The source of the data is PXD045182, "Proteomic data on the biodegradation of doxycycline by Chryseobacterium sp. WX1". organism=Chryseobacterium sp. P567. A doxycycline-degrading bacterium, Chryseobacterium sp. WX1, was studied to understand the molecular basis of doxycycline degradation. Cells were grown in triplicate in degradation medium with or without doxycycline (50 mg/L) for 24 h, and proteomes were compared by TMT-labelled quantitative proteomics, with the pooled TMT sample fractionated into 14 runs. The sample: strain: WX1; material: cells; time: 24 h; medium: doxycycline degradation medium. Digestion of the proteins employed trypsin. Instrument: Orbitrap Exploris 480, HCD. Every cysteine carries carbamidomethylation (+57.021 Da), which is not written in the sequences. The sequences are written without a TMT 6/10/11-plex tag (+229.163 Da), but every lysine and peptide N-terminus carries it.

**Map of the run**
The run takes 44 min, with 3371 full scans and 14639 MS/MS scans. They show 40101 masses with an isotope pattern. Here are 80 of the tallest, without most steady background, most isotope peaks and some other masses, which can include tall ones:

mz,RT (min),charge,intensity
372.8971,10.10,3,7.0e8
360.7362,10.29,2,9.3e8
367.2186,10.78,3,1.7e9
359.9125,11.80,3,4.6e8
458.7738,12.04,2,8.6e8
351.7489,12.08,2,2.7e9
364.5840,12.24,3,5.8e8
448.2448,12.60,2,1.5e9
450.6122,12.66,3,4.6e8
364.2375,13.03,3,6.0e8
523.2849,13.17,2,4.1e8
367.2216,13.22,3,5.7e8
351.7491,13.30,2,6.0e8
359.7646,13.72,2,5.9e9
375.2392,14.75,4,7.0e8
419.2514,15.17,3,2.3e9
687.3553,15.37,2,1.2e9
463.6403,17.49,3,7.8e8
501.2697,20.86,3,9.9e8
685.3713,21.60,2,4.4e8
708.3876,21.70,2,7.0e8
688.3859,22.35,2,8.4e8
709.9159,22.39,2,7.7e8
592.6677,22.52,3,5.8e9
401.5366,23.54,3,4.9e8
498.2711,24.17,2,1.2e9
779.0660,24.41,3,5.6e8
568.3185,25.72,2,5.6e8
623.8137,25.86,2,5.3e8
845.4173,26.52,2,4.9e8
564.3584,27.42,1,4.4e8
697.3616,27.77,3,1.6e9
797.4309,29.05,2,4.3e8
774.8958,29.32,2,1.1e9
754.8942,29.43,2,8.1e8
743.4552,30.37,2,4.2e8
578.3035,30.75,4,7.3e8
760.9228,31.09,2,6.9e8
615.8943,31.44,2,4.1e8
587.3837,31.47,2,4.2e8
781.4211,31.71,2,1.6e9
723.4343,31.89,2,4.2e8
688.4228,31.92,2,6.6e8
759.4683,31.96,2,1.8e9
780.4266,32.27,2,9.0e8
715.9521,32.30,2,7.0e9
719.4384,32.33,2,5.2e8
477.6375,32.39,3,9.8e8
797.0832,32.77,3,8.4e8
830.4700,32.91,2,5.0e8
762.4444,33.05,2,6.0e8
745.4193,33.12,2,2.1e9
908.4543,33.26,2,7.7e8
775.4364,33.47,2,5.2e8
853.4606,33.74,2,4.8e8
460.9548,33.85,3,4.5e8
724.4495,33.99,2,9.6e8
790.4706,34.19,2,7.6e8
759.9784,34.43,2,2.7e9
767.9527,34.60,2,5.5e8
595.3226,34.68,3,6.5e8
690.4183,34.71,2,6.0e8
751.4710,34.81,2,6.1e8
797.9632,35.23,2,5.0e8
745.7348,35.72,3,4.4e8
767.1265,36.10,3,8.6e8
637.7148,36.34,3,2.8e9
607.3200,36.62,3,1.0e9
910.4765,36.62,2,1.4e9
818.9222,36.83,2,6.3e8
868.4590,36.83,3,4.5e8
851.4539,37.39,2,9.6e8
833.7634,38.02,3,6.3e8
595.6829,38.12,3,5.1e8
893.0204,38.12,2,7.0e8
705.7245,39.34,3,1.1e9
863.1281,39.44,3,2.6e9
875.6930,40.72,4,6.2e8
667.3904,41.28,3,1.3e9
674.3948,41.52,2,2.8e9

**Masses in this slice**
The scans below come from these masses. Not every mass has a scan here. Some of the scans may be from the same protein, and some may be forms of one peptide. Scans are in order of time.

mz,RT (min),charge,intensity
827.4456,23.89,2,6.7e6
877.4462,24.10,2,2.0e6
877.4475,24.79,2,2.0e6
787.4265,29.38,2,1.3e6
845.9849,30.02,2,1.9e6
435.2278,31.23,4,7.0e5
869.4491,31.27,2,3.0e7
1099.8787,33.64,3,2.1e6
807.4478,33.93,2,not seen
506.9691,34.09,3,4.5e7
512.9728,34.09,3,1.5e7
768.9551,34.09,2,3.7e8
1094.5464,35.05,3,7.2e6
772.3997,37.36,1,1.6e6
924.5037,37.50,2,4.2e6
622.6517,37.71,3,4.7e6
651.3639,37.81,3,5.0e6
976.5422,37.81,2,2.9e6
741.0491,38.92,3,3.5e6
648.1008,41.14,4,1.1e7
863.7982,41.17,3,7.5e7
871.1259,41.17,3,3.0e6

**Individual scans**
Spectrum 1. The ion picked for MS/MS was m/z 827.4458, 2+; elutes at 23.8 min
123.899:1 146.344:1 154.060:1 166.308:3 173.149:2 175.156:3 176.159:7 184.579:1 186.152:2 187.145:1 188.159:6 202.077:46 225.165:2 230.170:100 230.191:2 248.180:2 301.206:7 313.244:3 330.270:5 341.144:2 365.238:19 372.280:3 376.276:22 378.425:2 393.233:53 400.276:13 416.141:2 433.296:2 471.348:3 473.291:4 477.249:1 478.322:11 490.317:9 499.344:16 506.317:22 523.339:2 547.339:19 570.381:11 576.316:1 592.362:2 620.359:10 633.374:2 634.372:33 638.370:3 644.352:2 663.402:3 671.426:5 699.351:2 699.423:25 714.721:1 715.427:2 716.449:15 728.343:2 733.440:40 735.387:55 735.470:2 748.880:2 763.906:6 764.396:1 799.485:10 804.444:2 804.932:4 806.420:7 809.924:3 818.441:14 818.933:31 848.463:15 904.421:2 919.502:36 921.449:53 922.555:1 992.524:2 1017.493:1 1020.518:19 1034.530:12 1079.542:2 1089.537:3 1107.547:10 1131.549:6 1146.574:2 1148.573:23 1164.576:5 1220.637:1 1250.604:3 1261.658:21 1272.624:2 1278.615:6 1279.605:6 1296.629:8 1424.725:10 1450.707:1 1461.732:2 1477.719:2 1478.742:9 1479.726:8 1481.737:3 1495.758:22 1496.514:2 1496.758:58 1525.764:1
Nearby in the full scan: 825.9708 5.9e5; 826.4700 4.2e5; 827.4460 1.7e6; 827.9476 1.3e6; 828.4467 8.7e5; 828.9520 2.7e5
Peaks accounted for: 376.28 [y1], 490.32 [y2], 547.34 [y3], 634.37 [y4], 733.44 [y5], 848.46 [y6], 919.50 [y7], 1034.53 [y8], 1148.57 [y9], 1261.66 [y10], 393.23 [b1], 506.32 [b2], 620.36 [b3], 735.39 [b4], 806.42 [b5], 921.45 [b6], 1020.52 [b7], 1107.55 [b8], 1164.58 [b9], 1278.62 [b10], 473.29 [y2-NH3], 715.43 [y5-H2O], 1131.55 [y9-NH3], 904.42 [b6-NH3], 1089.54 [b8-H2O], 365.24 [a1], 478.32 [a2], 592.36 [a3], 992.52 [a7], 818.44 [parent-H2O++], 818.93 [parent-NH3++], 416.14 [int(NDAD)], 230.17 [whole tag]
First choice: YINDADVSGNK - 0.50; else YLNDADVSGNK - 0.50
Mass alone cannot separate the I and L versions.
Protein: ABC transporter permease (EU348_05150, A0A411DJR0, Chryseobacterium indologenes)

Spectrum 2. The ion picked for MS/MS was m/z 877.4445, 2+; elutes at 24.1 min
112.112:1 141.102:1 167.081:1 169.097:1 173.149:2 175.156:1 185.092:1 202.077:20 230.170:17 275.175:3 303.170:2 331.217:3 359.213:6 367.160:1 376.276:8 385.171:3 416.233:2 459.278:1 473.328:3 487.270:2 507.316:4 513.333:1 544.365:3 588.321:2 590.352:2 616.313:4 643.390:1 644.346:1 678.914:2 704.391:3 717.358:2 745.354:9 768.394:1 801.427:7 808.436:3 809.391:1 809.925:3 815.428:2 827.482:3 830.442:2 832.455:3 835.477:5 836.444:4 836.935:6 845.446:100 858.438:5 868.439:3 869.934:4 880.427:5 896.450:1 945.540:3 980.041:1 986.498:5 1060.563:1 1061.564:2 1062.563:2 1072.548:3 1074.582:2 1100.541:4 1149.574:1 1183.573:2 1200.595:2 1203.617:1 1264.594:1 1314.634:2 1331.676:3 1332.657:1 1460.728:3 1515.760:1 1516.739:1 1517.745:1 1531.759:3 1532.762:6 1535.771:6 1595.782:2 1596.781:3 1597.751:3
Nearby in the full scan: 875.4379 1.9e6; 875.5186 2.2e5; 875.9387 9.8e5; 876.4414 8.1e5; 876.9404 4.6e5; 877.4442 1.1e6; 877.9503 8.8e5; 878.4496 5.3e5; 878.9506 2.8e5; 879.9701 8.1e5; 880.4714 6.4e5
Peaks accounted for: 376.28 [y1], 507.32 [y2], 768.39 [y4], 896.45 [y5], 359.21 [b1], 416.23 [b2], 487.27 [b3], 616.31 [b4], 745.35 [b5], 858.44 [b6], 986.50 [b7], 1100.54 [b8], 590.35 [y3-CH4SO], 704.39 [y4-CH4SO], 832.46 [y5-CH4SO], 945.54 [y6-CH4SO], 1074.58 [y7-CH4SO], 1203.62 [y8-CH4SO], 1331.68 [y10-CH4SO], 1183.57 [b9-CH4SO], 331.22 [a1], 459.28 [a3], 588.32 [a4], 717.36 [a5], 830.44 [a6], 1072.55 [a8], 845.45 [parent-CH4SO++], 868.44 [parent-H2O++], 230.17 [whole tag]
First choice: EGAEEIQNM(ox)MK - 0.95
Protein: Phospho-sugar mutase (EU348_11380, A0A411DN03, Chryseobacterium indologenes)

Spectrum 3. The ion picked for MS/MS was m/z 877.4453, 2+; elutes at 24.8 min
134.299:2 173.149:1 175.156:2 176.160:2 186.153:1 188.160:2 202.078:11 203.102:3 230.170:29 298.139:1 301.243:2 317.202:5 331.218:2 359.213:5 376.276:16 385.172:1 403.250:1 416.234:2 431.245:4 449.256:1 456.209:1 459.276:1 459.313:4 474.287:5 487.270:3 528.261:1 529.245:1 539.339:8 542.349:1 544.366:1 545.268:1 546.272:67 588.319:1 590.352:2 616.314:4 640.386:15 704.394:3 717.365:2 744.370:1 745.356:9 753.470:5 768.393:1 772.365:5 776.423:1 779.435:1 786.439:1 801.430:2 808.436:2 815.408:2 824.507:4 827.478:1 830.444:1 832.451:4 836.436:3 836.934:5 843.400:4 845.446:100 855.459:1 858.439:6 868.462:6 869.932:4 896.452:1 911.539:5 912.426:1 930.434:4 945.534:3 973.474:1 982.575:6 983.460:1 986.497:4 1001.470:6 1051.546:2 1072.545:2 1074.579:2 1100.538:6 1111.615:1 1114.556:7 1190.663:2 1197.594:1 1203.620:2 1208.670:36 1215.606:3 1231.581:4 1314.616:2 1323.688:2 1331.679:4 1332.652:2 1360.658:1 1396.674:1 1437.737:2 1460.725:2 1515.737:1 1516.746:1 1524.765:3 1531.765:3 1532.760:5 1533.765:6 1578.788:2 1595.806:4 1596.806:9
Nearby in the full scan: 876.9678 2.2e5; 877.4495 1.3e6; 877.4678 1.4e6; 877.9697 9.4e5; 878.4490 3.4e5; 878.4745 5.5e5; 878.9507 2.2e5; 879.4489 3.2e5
Same precursor as scan 2. A modification may sit on another residue here, which would move the fragments between the two sites. Shared peaks include scan 2's b4, b5, b6, b7, b8, y1, y4 and y5.
Peaks accounted for: 376.28 [y1], 768.39 [y4], 896.45 [y5], 359.21 [b1], 416.23 [b2], 487.27 [b3], 616.31 [b4], 745.36 [b5], 858.44 [b6], 986.50 [b7], 1100.54 [b8], 1231.58 [b9], 459.31 [y2-CH4SO], 590.35 [y3-CH4SO], 704.39 [y4-CH4SO], 832.45 [y5-CH4SO], 945.53 [y6-CH4SO], 1074.58 [y7-CH4SO], 1203.62 [y8-CH4SO], 1331.68 [y10-CH4SO], 1314.62 [b10-CH4SO], 331.22 [a1], 459.28 [a3], 588.32 [a4], 717.37 [a5], 830.44 [a6], 1072.55 [a8], 845.45 [parent-CH4SO++], 230.17 [whole tag]
First choice: EGAEEIQNMM(ox)K - 0.80; else EGAEEIQNM(ox)MK - 0.10
Positional isomers that this scan does not fully resolve.
Protein: Phospho-sugar mutase (EU348_11380, A0A411DN03, Chryseobacterium indologenes)

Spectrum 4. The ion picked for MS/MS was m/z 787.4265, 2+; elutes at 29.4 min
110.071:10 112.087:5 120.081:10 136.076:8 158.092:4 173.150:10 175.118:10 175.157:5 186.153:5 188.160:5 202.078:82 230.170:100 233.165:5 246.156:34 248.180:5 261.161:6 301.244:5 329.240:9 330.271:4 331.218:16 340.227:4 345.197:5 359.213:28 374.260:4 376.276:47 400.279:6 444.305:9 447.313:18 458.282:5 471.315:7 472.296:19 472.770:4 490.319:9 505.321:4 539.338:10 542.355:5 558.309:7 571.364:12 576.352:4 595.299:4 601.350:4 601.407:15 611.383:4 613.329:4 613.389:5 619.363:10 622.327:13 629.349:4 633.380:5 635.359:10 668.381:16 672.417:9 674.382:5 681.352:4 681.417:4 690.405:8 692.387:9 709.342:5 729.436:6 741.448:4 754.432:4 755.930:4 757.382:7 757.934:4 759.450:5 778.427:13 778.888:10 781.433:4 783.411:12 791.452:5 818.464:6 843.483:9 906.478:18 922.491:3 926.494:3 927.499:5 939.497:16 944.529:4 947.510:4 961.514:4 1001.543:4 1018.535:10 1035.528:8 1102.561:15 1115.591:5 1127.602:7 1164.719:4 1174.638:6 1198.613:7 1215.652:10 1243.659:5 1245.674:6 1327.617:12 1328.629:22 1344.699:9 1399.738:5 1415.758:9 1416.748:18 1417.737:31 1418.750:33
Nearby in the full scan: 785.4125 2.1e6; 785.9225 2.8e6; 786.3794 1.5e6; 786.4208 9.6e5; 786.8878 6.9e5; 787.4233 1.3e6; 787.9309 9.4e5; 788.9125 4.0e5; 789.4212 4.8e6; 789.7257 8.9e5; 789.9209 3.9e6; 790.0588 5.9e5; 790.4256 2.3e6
Peaks accounted for: 376.28 [y1], 539.34 [y2], 668.38 [y3], 783.41 [y4], 939.50 [y6], 1102.56 [y7], 1215.65 [y8], 359.21 [b1], 472.30 [b2], 635.36 [b3], 692.39 [b4], 791.45 [b5], 906.48 [b6], 1035.53 [b7], 1198.61 [y8-NH3], 331.22 [a1], 444.31 [a2], 778.43 [parent-H2O++], 136.08 [Y immonium], 230.17 [whole tag]
First choice: EIYGVDEYK - 0.99
Protein: Putative beta-lactamase-inhibitor-like PepSY-like domain-containing protein (EU348_13035, A0A411DU23, Chryseobacterium indologenes)

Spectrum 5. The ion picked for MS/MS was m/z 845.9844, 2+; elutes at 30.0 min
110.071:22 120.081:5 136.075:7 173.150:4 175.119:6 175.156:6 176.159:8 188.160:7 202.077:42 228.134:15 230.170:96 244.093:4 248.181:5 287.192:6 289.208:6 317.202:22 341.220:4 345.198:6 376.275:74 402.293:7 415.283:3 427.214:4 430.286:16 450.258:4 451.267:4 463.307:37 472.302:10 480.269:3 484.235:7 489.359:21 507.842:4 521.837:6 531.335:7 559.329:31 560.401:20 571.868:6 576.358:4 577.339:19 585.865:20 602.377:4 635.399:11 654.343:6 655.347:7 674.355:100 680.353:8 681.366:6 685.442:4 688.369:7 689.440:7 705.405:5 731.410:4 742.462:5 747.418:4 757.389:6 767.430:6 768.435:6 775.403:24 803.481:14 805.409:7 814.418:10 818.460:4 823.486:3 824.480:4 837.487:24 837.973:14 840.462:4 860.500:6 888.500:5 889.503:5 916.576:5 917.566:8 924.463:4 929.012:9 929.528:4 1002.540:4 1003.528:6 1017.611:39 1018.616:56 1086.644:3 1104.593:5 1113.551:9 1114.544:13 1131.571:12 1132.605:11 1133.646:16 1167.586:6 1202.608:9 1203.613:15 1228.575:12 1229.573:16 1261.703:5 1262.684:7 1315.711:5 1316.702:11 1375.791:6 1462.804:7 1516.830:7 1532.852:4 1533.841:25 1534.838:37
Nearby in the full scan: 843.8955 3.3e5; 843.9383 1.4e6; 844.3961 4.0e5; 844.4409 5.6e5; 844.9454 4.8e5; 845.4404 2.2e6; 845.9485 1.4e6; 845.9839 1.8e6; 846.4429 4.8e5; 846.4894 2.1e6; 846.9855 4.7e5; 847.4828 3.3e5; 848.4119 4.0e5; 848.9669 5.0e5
Peaks accounted for: 376.28 [y1], 489.36 [y2], 560.40 [y3], 689.44 [y4], 803.48 [y5], 1017.61 [y7], 317.20 [b1], 430.29 [b2], 559.33 [b3], 674.36 [b4], 775.40 [b5], 1131.57 [b8], 1202.61 [b9], 757.39 [b5-H2O], 1114.54 [b8-NH3], 289.21 [a1], 402.29 [a2], 531.34 [a3], 230.17 [whole tag]
First choice: SLEN(deam)TINEAIK - 0.99
Protein: GatB/YqeY domain-containing protein (EU348_19545, A0A411DSA0, Chryseobacterium indologenes)

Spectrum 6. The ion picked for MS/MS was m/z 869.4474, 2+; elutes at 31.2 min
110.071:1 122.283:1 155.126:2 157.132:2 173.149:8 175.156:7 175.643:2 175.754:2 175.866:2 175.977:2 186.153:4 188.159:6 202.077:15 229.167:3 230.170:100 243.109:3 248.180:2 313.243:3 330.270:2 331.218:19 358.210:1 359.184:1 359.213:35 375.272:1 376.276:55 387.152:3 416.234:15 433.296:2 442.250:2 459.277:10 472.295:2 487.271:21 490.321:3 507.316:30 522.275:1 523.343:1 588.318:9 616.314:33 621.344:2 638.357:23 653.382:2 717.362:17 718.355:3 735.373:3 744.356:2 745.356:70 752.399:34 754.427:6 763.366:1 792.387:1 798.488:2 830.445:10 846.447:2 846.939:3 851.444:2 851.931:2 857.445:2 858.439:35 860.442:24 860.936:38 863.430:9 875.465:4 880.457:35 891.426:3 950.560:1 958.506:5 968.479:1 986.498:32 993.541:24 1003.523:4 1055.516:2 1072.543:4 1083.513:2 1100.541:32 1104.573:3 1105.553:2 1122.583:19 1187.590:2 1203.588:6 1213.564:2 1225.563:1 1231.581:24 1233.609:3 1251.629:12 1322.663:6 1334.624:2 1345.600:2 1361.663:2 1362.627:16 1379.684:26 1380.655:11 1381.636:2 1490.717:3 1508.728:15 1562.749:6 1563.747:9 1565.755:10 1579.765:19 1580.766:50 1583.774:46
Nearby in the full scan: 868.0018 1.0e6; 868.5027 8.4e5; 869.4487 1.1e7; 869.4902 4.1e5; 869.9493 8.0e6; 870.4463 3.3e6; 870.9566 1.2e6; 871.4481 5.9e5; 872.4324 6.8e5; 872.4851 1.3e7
Compared with scan 2, the neutral mass is about 15.99 Da lighter. The peaks in common include scan 2's b3, b4, b5, b6, b7, b8, y1 and y2. Moved by the same mass: that scan's y4 to 752.40, y5 to 880.46.
Peaks accounted for: 376.28 [y1], 507.32 [y2], 638.36 [y3], 752.40 [y4], 880.46 [y5], 993.54 [y6], 1122.58 [y7], 1251.63 [y8], 1322.66 [y9], 1379.68 [y10], 359.21 [b1], 416.23 [b2], 487.27 [b3], 616.31 [b4], 745.36 [b5], 858.44 [b6], 986.50 [b7], 1100.54 [b8], 1231.58 [b9], 1362.63 [b10], 735.37 [y4-NH3], 863.43 [y5-NH3], 1104.57 [y7-H2O], 1105.55 [y7-NH3], 1233.61 [y8-H2O], 1361.66 [y10-H2O], 1083.51 [b8-NH3], 1213.56 [b9-H2O], 1345.60 [b10-NH3], 331.22 [a1], 459.28 [a3], 588.32 [a4], 717.36 [a5], 830.45 [a6], 958.51 [a7], 1072.54 [a8], 1203.59 [a9], 1334.62 [a10], 860.44 [parent-H2O++], 860.94 [parent-NH3++], 243.11 [int(QN)], 387.15 [int(GAEE)], 230.17 [whole tag]
First choice: EGAEEIQNMMK - 0.99
Protein: Phospho-sugar mutase (EU348_11380, A0A411DN03, Chryseobacterium indologenes)

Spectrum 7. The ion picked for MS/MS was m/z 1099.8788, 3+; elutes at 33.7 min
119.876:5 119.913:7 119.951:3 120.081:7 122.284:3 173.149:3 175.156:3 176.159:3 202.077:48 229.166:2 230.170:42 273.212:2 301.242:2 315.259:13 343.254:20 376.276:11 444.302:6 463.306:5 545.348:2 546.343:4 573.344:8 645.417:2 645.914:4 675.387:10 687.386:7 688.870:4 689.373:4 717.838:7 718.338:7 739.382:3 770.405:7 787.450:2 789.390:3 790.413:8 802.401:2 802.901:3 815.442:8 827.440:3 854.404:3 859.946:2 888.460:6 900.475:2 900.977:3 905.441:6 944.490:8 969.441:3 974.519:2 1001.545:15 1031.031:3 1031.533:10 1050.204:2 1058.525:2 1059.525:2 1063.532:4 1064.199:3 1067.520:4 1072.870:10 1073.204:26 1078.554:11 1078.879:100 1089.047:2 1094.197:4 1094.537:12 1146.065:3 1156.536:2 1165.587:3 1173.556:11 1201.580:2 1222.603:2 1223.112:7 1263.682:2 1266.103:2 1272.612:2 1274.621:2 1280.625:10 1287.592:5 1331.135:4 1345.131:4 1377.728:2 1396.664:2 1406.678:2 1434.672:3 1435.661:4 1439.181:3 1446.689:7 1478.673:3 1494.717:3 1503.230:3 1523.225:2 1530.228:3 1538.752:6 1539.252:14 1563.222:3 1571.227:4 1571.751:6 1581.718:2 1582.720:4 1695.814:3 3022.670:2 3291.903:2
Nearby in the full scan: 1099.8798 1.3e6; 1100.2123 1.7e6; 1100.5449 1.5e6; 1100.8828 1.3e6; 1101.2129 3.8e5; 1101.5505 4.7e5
Peaks accounted for: 376.28 [y1], 463.31 [y2], 739.38 [y4], 854.40 [y5], 969.44 [y6], 802.40 [y9++], 343.25 [b1], 444.30 [b2], 573.34 [b3], 687.39 [b4], 815.44 [b5], 944.49 [b6], 1058.53 [b7], 1173.56 [b8], 1287.59 [b9], 1434.67 [b10], 1581.72 [b11], 1222.60 [b16++], 546.34 [y3-CH4SO], 675.39 [y4-CH4SO], 790.41 [y5-CH4SO], 905.44 [y6-CH4SO], 770.41 [y9-CH4SO++], 1156.54 [b8-NH3], 315.26 [a1], 545.35 [a3], 787.45 [a5], 1406.68 [a10], 1094.20 [parent-NH3+++], 120.08 [F immonium], 230.17 [whole tag], 802.90 [y9++ 13C], 1059.53 [b7 13C], 1094.54 [parent-NH3+++ 13C]
First choice: ITENQENDNFFIYNKDDEM(ox)SK - 0.99
Protein: UDP-N-acetylmuramoylalanine--D-glutamate ligase (murD, A0A411DSA5, Chryseobacterium indologenes)

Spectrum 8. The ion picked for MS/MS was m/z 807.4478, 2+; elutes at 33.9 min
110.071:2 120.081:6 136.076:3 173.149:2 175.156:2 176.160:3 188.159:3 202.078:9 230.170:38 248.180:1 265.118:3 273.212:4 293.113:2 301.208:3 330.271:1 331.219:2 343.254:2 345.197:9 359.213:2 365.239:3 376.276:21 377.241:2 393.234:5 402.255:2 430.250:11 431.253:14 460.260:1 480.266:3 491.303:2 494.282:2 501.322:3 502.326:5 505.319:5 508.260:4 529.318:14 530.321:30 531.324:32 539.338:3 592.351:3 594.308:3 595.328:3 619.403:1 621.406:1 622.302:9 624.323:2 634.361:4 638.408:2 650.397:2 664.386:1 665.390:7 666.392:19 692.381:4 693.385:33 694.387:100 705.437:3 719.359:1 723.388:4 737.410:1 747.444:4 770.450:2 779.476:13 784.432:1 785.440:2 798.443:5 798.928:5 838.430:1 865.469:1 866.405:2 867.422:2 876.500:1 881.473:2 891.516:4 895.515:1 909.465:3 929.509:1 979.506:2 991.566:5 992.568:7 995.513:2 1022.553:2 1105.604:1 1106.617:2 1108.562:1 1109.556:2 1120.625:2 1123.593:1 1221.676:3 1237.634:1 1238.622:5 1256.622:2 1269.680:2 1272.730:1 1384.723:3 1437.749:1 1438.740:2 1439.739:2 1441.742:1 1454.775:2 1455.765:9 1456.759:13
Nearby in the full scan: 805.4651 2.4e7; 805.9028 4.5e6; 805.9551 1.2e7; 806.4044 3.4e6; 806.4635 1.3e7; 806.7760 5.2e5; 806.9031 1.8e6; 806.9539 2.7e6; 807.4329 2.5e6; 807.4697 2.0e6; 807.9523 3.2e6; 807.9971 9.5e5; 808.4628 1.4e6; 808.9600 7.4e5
Peaks accounted for: 376.28 [y1], 491.30 [y2], 592.35 [y3], 705.44 [y4], 891.52 [y5], 1120.63 [y7], 1221.68 [y8], 393.23 [b1], 494.28 [b2], 595.33 [b3], 723.39 [b4], 909.47 [b5], 1022.55 [b6], 1123.59 [b7], 1238.62 [b8], 365.24 [a1], 881.47 [a5], 798.44 [parent-H2O++], 136.08 [Y immonium], 230.17 [whole tag]
First choice: YTTQWLTDK - 0.90
Protein: GNAT family N-acetyltransferase (EU348_11220, A0A411DN58, Chryseobacterium indologenes)

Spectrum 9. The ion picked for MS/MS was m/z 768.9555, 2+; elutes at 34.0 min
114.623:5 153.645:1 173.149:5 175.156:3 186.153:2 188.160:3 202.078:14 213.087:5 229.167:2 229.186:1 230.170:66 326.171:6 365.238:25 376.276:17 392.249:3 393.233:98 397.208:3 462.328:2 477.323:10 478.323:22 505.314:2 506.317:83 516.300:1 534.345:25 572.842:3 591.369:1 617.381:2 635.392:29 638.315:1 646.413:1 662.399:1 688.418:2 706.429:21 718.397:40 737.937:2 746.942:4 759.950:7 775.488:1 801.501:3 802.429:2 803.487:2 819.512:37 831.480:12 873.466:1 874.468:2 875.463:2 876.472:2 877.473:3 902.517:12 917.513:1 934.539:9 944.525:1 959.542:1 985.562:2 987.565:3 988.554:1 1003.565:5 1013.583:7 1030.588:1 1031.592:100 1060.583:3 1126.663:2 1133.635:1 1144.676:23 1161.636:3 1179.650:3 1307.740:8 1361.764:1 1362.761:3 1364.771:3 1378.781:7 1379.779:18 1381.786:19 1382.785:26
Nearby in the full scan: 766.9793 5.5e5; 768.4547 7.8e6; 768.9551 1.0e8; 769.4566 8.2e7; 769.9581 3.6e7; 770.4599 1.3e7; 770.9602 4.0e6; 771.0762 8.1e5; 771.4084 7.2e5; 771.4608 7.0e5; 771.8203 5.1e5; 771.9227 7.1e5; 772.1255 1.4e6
Peaks accounted for: 376.28 [y1], 477.32 [y2], 534.35 [y3], 635.39 [y4], 706.43 [y5], 819.51 [y6], 934.54 [y7], 1031.59 [y8], 516.30 [y8++], 1144.68 [y9], 572.84 [y9++], 393.23 [b1], 506.32 [b2], 718.40 [b4], 831.48 [b5], 902.52 [b6], 1003.57 [b7], 1060.58 [b8], 1161.64 [b9], 617.38 [y4-H2O], 688.42 [y5-H2O], 801.50 [y6-H2O], 917.51 [y7-NH3], 1013.58 [y8-H2O], 1126.66 [y9-H2O], 985.56 [b7-H2O], 365.24 [a1], 478.32 [a2], 803.49 [a5], 1133.64 [a9], 759.95 [parent-H2O++], 213.09 [int(PD)], 326.17 [int(LPD)], 397.21 [int(PDLA)], 230.17 [whole tag]
First choice: YLPDLATGTK - 0.99
Protein: Acyl-CoA dehydrogenase (EU348_21935, A0A411DTL8, Chryseobacterium indologenes)

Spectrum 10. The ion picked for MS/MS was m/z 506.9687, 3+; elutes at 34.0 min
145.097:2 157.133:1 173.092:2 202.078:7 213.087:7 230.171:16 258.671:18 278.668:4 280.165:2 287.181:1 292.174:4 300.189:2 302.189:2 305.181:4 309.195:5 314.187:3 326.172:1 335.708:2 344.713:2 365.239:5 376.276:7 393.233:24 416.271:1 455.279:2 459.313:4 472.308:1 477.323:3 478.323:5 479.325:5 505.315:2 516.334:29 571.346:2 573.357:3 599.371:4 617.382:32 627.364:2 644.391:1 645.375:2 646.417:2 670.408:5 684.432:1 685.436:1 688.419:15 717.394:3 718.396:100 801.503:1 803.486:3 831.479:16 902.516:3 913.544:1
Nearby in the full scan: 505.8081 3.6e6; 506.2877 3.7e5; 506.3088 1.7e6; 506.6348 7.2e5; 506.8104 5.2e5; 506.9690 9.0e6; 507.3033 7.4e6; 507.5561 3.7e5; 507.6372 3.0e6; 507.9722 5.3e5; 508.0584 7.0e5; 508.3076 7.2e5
Compared with scan 9, this peptide measures about 18.01 Da lighter. Shared peaks include scan 9's b1, b4, b5, b6 and y1. Shifted by that mass: that scan's y2 to 459.31, y3 to 516.33, y4 to 617.38, y5 to 688.42, y6 to 801.50.
Peaks accounted for: 376.28 [y1], 459.31 [y2], 516.33 [y3], 258.67 [y3++], 617.38 [y4], 309.20 [y4++], 688.42 [y5], 344.71 [y5++], 801.50 [y6], 393.23 [b1], 718.40 [b4], 831.48 [b5], 902.52 [b6], 599.37 [y4-H2O], 300.19 [y4-H2O++], 670.41 [y5-H2O], 335.71 [y5-H2O++], 365.24 [a1], 478.32 [a2], 803.49 [a5], 145.10 [int(AT-CO)], 173.09 [int(AT)], 213.09 [int(PD)], 326.17 [int(LPD)], 230.17 [whole tag]
First choice: YLPDLATGT(-h2o)K - 0.80; else YLPDLAT(-h2o)GTK - 0.05
Positional isomers that this scan does not fully resolve.
Protein: Acyl-CoA dehydrogenase (EU348_21935, A0A411DTL8, Chryseobacterium indologenes)

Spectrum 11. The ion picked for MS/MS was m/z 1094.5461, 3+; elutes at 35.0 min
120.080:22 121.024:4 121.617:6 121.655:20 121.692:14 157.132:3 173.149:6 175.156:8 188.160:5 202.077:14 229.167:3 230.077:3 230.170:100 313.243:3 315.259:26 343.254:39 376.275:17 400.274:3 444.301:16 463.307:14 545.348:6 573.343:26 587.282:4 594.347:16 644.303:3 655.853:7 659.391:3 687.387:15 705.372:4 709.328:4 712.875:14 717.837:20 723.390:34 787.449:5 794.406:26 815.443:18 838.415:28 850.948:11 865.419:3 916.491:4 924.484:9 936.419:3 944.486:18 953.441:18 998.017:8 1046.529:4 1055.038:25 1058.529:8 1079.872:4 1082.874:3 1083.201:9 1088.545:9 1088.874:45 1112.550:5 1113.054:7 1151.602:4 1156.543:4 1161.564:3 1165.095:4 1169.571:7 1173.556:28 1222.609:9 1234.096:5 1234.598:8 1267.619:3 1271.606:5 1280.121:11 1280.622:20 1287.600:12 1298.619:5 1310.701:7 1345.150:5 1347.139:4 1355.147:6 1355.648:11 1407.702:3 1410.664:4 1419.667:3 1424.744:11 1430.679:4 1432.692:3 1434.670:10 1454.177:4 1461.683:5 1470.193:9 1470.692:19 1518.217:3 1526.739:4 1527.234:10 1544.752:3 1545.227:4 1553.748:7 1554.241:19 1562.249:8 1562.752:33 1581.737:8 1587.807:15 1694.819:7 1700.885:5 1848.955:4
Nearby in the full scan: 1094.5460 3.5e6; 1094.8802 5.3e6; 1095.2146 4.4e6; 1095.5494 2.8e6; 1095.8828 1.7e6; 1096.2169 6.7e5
Compared with scan 7, this peptide measures about 16.00 Da lighter. Recurring here: that scan's b7, b8, b9, b10, b11, b16++, y1 and y2. Moved by the same mass, divided by the ion's charge: scan 7's y4 to 723.39, y5 to 838.42, y6 to 953.44, y9++ to 794.41.
Peaks accounted for: 376.28 [y1], 463.31 [y2], 594.35 [y3], 723.39 [y4], 838.42 [y5], 953.44 [y6], 1310.70 [y7], 655.85 [y7++], 1424.74 [y8], 712.88 [y8++], 1587.81 [y9], 794.41 [y9++], 1700.89 [y10], 850.95 [y10++], 924.48 [y11++], 998.02 [y12++], 1055.04 [y13++], 1112.55 [y14++], 1169.57 [y15++], 1234.10 [y16++], 1355.15 [y18++], 1419.67 [y19++], 1470.19 [y20++], 343.25 [b1], 444.30 [b2], 573.34 [b3], 687.39 [b4], 815.44 [b5], 944.49 [b6], 1058.53 [b7], 1173.56 [b8], 1287.60 [b9], 1434.67 [b10], 1581.74 [b11], 1694.82 [b12], 1165.10 [b15++], 1222.61 [b16++], 1280.12 [b17++], 936.42 [y6-NH3], 1046.53 [y13-NH3++], 1410.66 [y19-H2O++], 1461.68 [y20-NH3++], 1271.61 [b17-NH3++], 315.26 [a1], 545.35 [a3], 659.39 [a4], 787.45 [a5], 916.49 [a6], 1553.75 [a11], 1088.55 [parent-H2O+++], 1088.87 [parent-NH3+++], 230.08 [int(ND)], 120.08 [F immonium], 230.17 [whole tag], 1113.05 [y14++ 13C], 1234.60 [y16++ 13C], 1280.62 [b17++ 13C], 1355.65 [y18++ 13C], 1470.69 [y20++ 13C]
First choice: ITENQENDNFFIYNKDDEMSK - 0.99
Protein: UDP-N-acetylmuramoylalanine--D-glutamate ligase (murD, A0A411DSA5, Chryseobacterium indologenes)

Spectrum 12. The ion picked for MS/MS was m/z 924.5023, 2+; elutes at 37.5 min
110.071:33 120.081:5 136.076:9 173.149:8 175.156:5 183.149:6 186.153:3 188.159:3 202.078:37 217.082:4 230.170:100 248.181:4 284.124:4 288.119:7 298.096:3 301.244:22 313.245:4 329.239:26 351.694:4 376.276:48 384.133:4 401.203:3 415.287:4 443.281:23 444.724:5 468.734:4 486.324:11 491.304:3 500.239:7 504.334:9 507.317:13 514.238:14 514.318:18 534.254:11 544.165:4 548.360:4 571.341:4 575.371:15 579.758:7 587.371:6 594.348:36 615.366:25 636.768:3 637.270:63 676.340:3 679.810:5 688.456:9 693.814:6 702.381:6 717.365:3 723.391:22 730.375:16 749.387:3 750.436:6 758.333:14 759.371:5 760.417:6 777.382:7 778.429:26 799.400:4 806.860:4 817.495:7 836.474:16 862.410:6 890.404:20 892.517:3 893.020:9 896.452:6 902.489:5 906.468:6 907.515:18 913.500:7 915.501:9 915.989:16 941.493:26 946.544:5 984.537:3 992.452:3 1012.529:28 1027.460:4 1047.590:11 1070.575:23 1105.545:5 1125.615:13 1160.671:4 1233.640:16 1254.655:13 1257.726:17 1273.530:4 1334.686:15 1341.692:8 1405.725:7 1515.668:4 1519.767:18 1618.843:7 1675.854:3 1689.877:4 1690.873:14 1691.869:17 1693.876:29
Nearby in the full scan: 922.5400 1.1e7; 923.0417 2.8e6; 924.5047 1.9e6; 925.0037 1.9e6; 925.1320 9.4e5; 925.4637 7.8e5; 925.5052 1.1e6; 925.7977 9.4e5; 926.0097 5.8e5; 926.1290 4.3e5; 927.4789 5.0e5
Peaks accounted for: 376.28 [y1], 507.32 [y2], 594.35 [y3], 723.39 [y4], 836.47 [y5], 907.52 [y6], 1070.58 [y7], 1233.64 [y8], 1334.69 [y9], 1405.73 [y10], 1519.77 [y11], 329.24 [b1], 443.28 [b2], 514.32 [b3], 615.37 [b4], 778.43 [b5], 941.49 [b6], 1012.53 [b7], 1125.62 [b8], 1254.66 [b9], 1341.69 [b10], 760.42 [b5-H2O], 301.24 [a1], 415.29 [a2], 486.32 [a3], 587.37 [a4], 750.44 [a5], 913.50 [a6], 984.54 [a7], 915.50 [parent-H2O++], 915.99 [parent-NH3++], 217.08 [int(ES)], 401.20 [int(ALES)], 136.08 [Y immonium], 230.17 [whole tag]
First choice: VNATYYALESMK - 0.99
Protein: UDP-N-acetylmuramoylalanine--D-glutamate ligase (murD, A0A411DSA5, Chryseobacterium indologenes)

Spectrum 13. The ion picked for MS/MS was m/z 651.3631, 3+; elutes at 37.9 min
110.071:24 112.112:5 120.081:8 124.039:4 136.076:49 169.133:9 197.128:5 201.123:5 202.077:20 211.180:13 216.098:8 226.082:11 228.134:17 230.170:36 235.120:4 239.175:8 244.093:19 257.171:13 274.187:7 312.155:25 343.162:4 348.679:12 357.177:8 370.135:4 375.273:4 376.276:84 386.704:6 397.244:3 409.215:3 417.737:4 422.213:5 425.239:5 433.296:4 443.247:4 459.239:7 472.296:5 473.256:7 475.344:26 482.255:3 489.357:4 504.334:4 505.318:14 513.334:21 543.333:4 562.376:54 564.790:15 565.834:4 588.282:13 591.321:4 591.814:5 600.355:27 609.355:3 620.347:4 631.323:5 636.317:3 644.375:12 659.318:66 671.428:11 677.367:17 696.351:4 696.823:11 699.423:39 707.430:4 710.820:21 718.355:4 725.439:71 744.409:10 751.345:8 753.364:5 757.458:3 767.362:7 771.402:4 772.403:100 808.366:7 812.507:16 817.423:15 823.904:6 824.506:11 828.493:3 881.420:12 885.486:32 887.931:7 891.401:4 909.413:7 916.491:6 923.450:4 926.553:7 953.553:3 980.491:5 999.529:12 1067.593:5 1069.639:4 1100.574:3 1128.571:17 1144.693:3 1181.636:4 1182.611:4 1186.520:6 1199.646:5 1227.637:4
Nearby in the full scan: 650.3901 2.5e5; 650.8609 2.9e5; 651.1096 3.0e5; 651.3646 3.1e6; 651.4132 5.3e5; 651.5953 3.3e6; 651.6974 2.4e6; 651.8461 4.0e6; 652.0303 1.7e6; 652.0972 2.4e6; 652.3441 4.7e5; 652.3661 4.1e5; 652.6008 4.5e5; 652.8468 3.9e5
Peaks accounted for: 376.28 [y1], 475.34 [y2], 562.38 [y3], 725.44 [y4], 824.51 [y5], 953.55 [y6], 1067.59 [y7], 459.24 [b2], 588.28 [b3], 659.32 [b4], 772.40 [b5], 885.49 [b6], 999.53 [b7], 1128.57 [b8], 1227.64 [b9], 707.43 [y4-H2O], 631.32 [a4], 744.41 [a5], 1100.57 [a8], 1199.65 [a9], 216.10 [int(NE-CO)], 226.08 [int(NE-H2O)], 228.13 [int(IN)], 244.09 [int(NE)], 343.16 [int(NEV)], 357.18 [int(INE)], 136.08 [Y immonium], 230.17 [whole tag]
First choice: NDEAIINEVYSVK - 0.99
Protein: Phospho-sugar mutase (EU348_11380, A0A411DN03, Chryseobacterium indologenes)

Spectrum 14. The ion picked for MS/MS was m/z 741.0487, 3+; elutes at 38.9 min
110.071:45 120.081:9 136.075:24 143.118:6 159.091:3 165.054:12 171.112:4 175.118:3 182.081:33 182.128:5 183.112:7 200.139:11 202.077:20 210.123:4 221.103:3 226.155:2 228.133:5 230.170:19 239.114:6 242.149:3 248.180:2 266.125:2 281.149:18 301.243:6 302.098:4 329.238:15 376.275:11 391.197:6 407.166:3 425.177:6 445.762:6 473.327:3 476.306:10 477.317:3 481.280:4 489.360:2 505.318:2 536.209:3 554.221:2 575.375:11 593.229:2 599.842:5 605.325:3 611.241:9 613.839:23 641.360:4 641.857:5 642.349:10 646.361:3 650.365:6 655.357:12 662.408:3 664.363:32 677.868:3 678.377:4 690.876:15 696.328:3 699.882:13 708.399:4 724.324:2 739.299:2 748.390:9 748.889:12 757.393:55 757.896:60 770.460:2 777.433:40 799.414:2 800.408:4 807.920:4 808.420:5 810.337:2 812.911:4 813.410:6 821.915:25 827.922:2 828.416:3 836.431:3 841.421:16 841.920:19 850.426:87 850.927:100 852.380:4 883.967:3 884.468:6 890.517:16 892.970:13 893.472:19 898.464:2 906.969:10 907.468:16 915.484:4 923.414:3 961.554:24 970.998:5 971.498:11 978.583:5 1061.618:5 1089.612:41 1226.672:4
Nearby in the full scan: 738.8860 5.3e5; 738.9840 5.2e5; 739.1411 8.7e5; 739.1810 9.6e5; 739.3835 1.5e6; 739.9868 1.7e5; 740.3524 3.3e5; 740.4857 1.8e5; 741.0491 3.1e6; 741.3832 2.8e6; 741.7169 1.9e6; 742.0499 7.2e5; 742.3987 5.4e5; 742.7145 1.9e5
Peaks accounted for: 182.08 [y1], 281.15 [y2], 329.24 [b1], 476.31 [b2], 575.38 [b3], 662.41 [b4], 777.43 [b5], 890.52 [b6], 961.55 [b7], 1089.61 [b8], 1226.67 [b9], 613.84 [b9++], 664.36 [b10++], 699.88 [b11++], 757.39 [b12++], 821.92 [b13++], 850.43 [b14++], 906.97 [b15++], 971.00 [b16++], 391.20 [y3-H2O], 605.33 [b9-NH3++], 655.36 [b10-H2O++], 690.88 [b11-H2O++], 748.39 [b12-H2O++], 748.89 [b12-NH3++], 812.91 [b13-H2O++], 813.41 [b13-NH3++], 841.42 [b14-H2O++], 841.92 [b14-NH3++], 301.24 [a1], 1061.62 [a8], 143.12 [int(GI-CO)], 171.11 [int(GI)], 200.14 [int(QV-CO)], 221.10 [int(HT-H2O)], 228.13 [int(QV)], 239.11 [int(HT)], 242.15 [int(IQ)], 266.13 [int(QH)], 302.10 [int(DEG)], 425.18 [int(HTAD)], 110.07 [H immonium], 120.08 [F immonium], 136.08 [Y immonium], 230.17 [whole tag], 757.90 [b12++ 13C], 850.93 [b14++ 13C], 907.47 [b15++ 13C], 971.50 [b16++ 13C]
First choice: VFVSDLAQHTADEGIQVY - 0.99
Protein: Acyl-CoA dehydrogenase (EU348_21935, A0A411DTL8, Chryseobacterium indologenes)

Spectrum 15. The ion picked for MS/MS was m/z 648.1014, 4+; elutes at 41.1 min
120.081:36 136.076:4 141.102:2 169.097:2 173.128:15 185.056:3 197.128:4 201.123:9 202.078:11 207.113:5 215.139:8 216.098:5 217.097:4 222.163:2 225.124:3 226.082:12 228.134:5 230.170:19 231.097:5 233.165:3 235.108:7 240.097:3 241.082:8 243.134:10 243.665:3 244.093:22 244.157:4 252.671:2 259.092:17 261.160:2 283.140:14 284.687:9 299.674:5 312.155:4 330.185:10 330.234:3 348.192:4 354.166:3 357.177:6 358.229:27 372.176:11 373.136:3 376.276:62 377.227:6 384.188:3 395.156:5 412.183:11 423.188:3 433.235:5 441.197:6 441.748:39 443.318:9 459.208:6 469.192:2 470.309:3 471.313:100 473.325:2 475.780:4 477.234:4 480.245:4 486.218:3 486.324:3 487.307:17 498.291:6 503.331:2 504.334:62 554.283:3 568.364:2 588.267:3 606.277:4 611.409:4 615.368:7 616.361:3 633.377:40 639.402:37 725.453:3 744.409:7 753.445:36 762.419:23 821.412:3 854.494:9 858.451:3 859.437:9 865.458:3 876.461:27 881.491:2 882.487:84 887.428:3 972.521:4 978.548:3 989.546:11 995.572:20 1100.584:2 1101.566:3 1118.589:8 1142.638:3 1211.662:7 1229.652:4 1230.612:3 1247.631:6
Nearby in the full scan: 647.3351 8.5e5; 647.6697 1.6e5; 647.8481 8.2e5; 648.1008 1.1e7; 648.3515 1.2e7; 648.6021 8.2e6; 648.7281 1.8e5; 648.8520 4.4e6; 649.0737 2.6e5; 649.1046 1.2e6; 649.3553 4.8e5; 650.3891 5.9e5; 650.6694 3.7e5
Peaks accounted for: 376.28 [y1], 504.33 [y2], 252.67 [y2++], 633.38 [y3], 762.42 [y4], 876.46 [y5], 989.55 [y6], 1118.59 [y7], 1247.63 [y8], 358.23 [b1], 471.31 [b2], 568.36 [b3], 639.40 [b4], 753.45 [b5], 882.49 [b6], 995.57 [b7], 1142.64 [b8], 486.32 [y2-H2O], 487.31 [y2-NH3], 244.16 [y2-NH3++], 615.37 [y3-H2O], 744.41 [y4-H2O], 858.45 [y5-H2O], 859.44 [y5-NH3], 972.52 [y6-NH3], 1100.58 [y7-H2O], 1101.57 [y7-NH3], 1230.61 [y8-NH3], 865.46 [b6-NH3], 978.55 [b7-NH3], 1211.66 [b9-H2O], 330.23 [a1], 443.32 [a2], 611.41 [a4], 725.45 [a5], 854.49 [a6], 141.10 [int(PA-CO)], 169.10 [int(PA)], 173.13 [int(SI-CO)], 201.12 [int(SI)], 207.11 [int(FS-CO)], 215.14 [int(EI-CO)], 216.10 [int(NE-CO)], 217.10 [int(FS-H2O)], 225.12 [int(EI-H2O)], 226.08 [int(NE-H2O)], 228.13 [int(LN)], 231.10 [int(EE-CO)], 233.17 [int(IF-CO)], 235.11 [int(FS)], 241.08 [int(EE-H2O)], 243.13 [int(EI)], 244.09 [int(NE)], 259.09 [int(EE)], 261.16 [int(IF)], 283.14 [int(PAN)], 348.19 [int(IFS)], 354.17 [int(IEE-H2O)], 357.18 [int(NEI)], 372.18 [int(IEE)], 373.14 [int(NEE)], 412.18 [int(PANE)], 459.21 [int(SIEE)], 477.23 [int(EIFS)], 486.22 [int(EELN)], 120.08 [F immonium], 230.17 [whole tag]
First choice: QIPANEIFSIEELNEEQK - 0.99
Protein: Acyl-CoA dehydrogenase (EU348_21935, A0A411DTL8, Chryseobacterium indologenes)

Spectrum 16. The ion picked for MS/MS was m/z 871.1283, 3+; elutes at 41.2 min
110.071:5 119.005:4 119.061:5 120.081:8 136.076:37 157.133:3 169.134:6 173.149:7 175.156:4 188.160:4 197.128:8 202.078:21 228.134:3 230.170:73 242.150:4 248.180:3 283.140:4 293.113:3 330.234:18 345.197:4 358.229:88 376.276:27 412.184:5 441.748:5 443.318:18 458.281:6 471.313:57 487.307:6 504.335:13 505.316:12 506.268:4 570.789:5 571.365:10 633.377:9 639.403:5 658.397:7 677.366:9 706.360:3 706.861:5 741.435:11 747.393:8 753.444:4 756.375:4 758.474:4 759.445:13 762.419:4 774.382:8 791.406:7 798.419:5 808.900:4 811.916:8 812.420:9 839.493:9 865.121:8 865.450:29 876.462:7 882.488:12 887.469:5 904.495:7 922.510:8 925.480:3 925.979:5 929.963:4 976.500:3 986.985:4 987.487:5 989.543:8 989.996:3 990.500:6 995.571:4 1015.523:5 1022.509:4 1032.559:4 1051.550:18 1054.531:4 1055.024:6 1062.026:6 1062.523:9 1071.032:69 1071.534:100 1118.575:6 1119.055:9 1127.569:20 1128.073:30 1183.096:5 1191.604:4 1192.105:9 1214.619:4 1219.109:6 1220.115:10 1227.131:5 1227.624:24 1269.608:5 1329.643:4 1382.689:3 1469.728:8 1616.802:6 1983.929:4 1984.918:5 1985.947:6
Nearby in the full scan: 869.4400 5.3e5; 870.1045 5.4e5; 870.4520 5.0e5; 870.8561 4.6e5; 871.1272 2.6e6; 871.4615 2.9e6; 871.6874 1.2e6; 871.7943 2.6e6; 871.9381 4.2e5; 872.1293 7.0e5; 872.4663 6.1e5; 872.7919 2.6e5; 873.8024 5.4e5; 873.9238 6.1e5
Compared with scan 15, this peptide measures about 21.99 Da heavier. Shared peaks include scan 15's b6, b7, y1, y2, y3, y4, y5 and y6. Shifted by that mass: that scan's y8 to 1269.61.
Peaks accounted for: 376.28 [y1], 504.34 [y2], 633.38 [y3], 762.42 [y4], 876.46 [y5], 989.54 [y6], 570.79 [y7++], 1269.61 [y8], 1382.69 [y9], 1469.73 [y10], 1616.80 [y11], 808.90 [y11++], 865.45 [y12++], 929.96 [y13++], 986.99 [y14++], 1022.51 [y15++], 1071.03 [y16++], 1127.57 [y17++], 358.23 [b1], 471.31 [b2], 639.40 [b4], 753.44 [b5], 882.49 [b6], 995.57 [b7], 487.31 [y2-NH3], 1062.03 [y16-H2O++], 1062.52 [y16-NH3++], 1118.58 [y17-H2O++], 1119.06 [y17-NH3++], 330.23 [a1], 443.32 [a2], 865.12 [parent-H2O+++], 228.13 [int(LN)], 283.14 [int(PAN)], 412.18 [int(PANE)], 120.08 [F immonium], 230.17 [whole tag], 987.49 [y14++ 13C], 1071.53 [y16++ 13C], 1128.07 [y17++ 13C]
First choice: QIPANEIFSIEELNEEQK and a sodium ion in place of a proton (+21.982 Da), position not fixed by the fragments - 0.90
Protein: Acyl-CoA dehydrogenase (EU348_21935, A0A411DTL8, Chryseobacterium indologenes)

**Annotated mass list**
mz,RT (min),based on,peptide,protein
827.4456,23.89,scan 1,YINDADVSGNK (I or L uncertain),ABC transporter permease (A0A411DJR0)
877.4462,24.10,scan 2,EGAEEIQNM(ox)MK,Phospho-sugar mutase (A0A411DN03)
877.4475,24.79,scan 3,EGAEEIQNMM(ox)K (site uncertain),Phospho-sugar mutase (A0A411DN03)
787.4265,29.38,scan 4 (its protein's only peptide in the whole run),EIYGVDEYK,Putative beta-lactamase-inhibitor-like PepSY-like domain-containing protein (A0A411DU23) (rests on one peptide)
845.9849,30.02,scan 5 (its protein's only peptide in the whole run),SLEN(deam)TINEAIK,GatB/YqeY domain-containing protein (A0A411DSA0) (rests on one peptide)
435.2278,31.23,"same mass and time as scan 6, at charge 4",EGAEEIQNMMK,Phospho-sugar mutase (A0A411DN03)
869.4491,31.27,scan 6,EGAEEIQNMMK,Phospho-sugar mutase (A0A411DN03)
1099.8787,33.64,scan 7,ITENQENDNFFIYNKDDEM(ox)SK,murD
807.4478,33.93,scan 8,YTTQWLTDK,GNAT family N-acetyltransferase (A0A411DN58)
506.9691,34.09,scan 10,YLPDLATGT(-h2o)K (site uncertain),Acyl-CoA dehydrogenase (A0A411DTL8)
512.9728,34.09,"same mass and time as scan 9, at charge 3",YLPDLATGTK,Acyl-CoA dehydrogenase (A0A411DTL8)
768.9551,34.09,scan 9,YLPDLATGTK,Acyl-CoA dehydrogenase (A0A411DTL8)
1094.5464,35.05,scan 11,ITENQENDNFFIYNKDDEMSK,murD
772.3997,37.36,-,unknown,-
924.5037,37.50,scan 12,VNATYYALESMK,murD
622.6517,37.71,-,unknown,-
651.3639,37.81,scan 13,NDEAIINEVYSVK,Phospho-sugar mutase (A0A411DN03)
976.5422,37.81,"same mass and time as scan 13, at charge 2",NDEAIINEVYSVK,Phospho-sugar mutase (A0A411DN03)
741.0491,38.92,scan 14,VFVSDLAQHTADEGIQVY,Acyl-CoA dehydrogenase (A0A411DTL8)
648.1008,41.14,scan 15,QIPANEIFSIEELNEEQK,Acyl-CoA dehydrogenase (A0A411DTL8)
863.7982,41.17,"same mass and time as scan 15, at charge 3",QIPANEIFSIEELNEEQK,Acyl-CoA dehydrogenase (A0A411DTL8)
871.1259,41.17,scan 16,QIPANEIFSIEELNEEQK with a sodium ion in place of a proton (+21.982 Da) (unlocalised),Acyl-CoA dehydrogenase (A0A411DTL8)

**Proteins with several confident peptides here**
- Scans 2, 3, 6 and 13: 2 peptides of Phospho-sugar mutase (EU348_11380, A0A411DN03, Chryseobacterium indologenes). These scans cover residues 168-180 and 457-467 of its 571 residues.
- Scans 7, 11 and 12: 2 peptides of UDP-N-acetylmuramoylalanine--D-glutamate ligase (murD, A0A411DSA5, Chryseobacterium indologenes). These scans cover residues 199-219 and 328-339 of its 445 residues.
- Scans 9, 10, 14, 15 and 16: 3 peptides of Acyl-CoA dehydrogenase (EU348_21935, A0A411DTL8, Chryseobacterium indologenes). These scans cover residues 13-30, 131-140 and 364-381 of its 591 residues.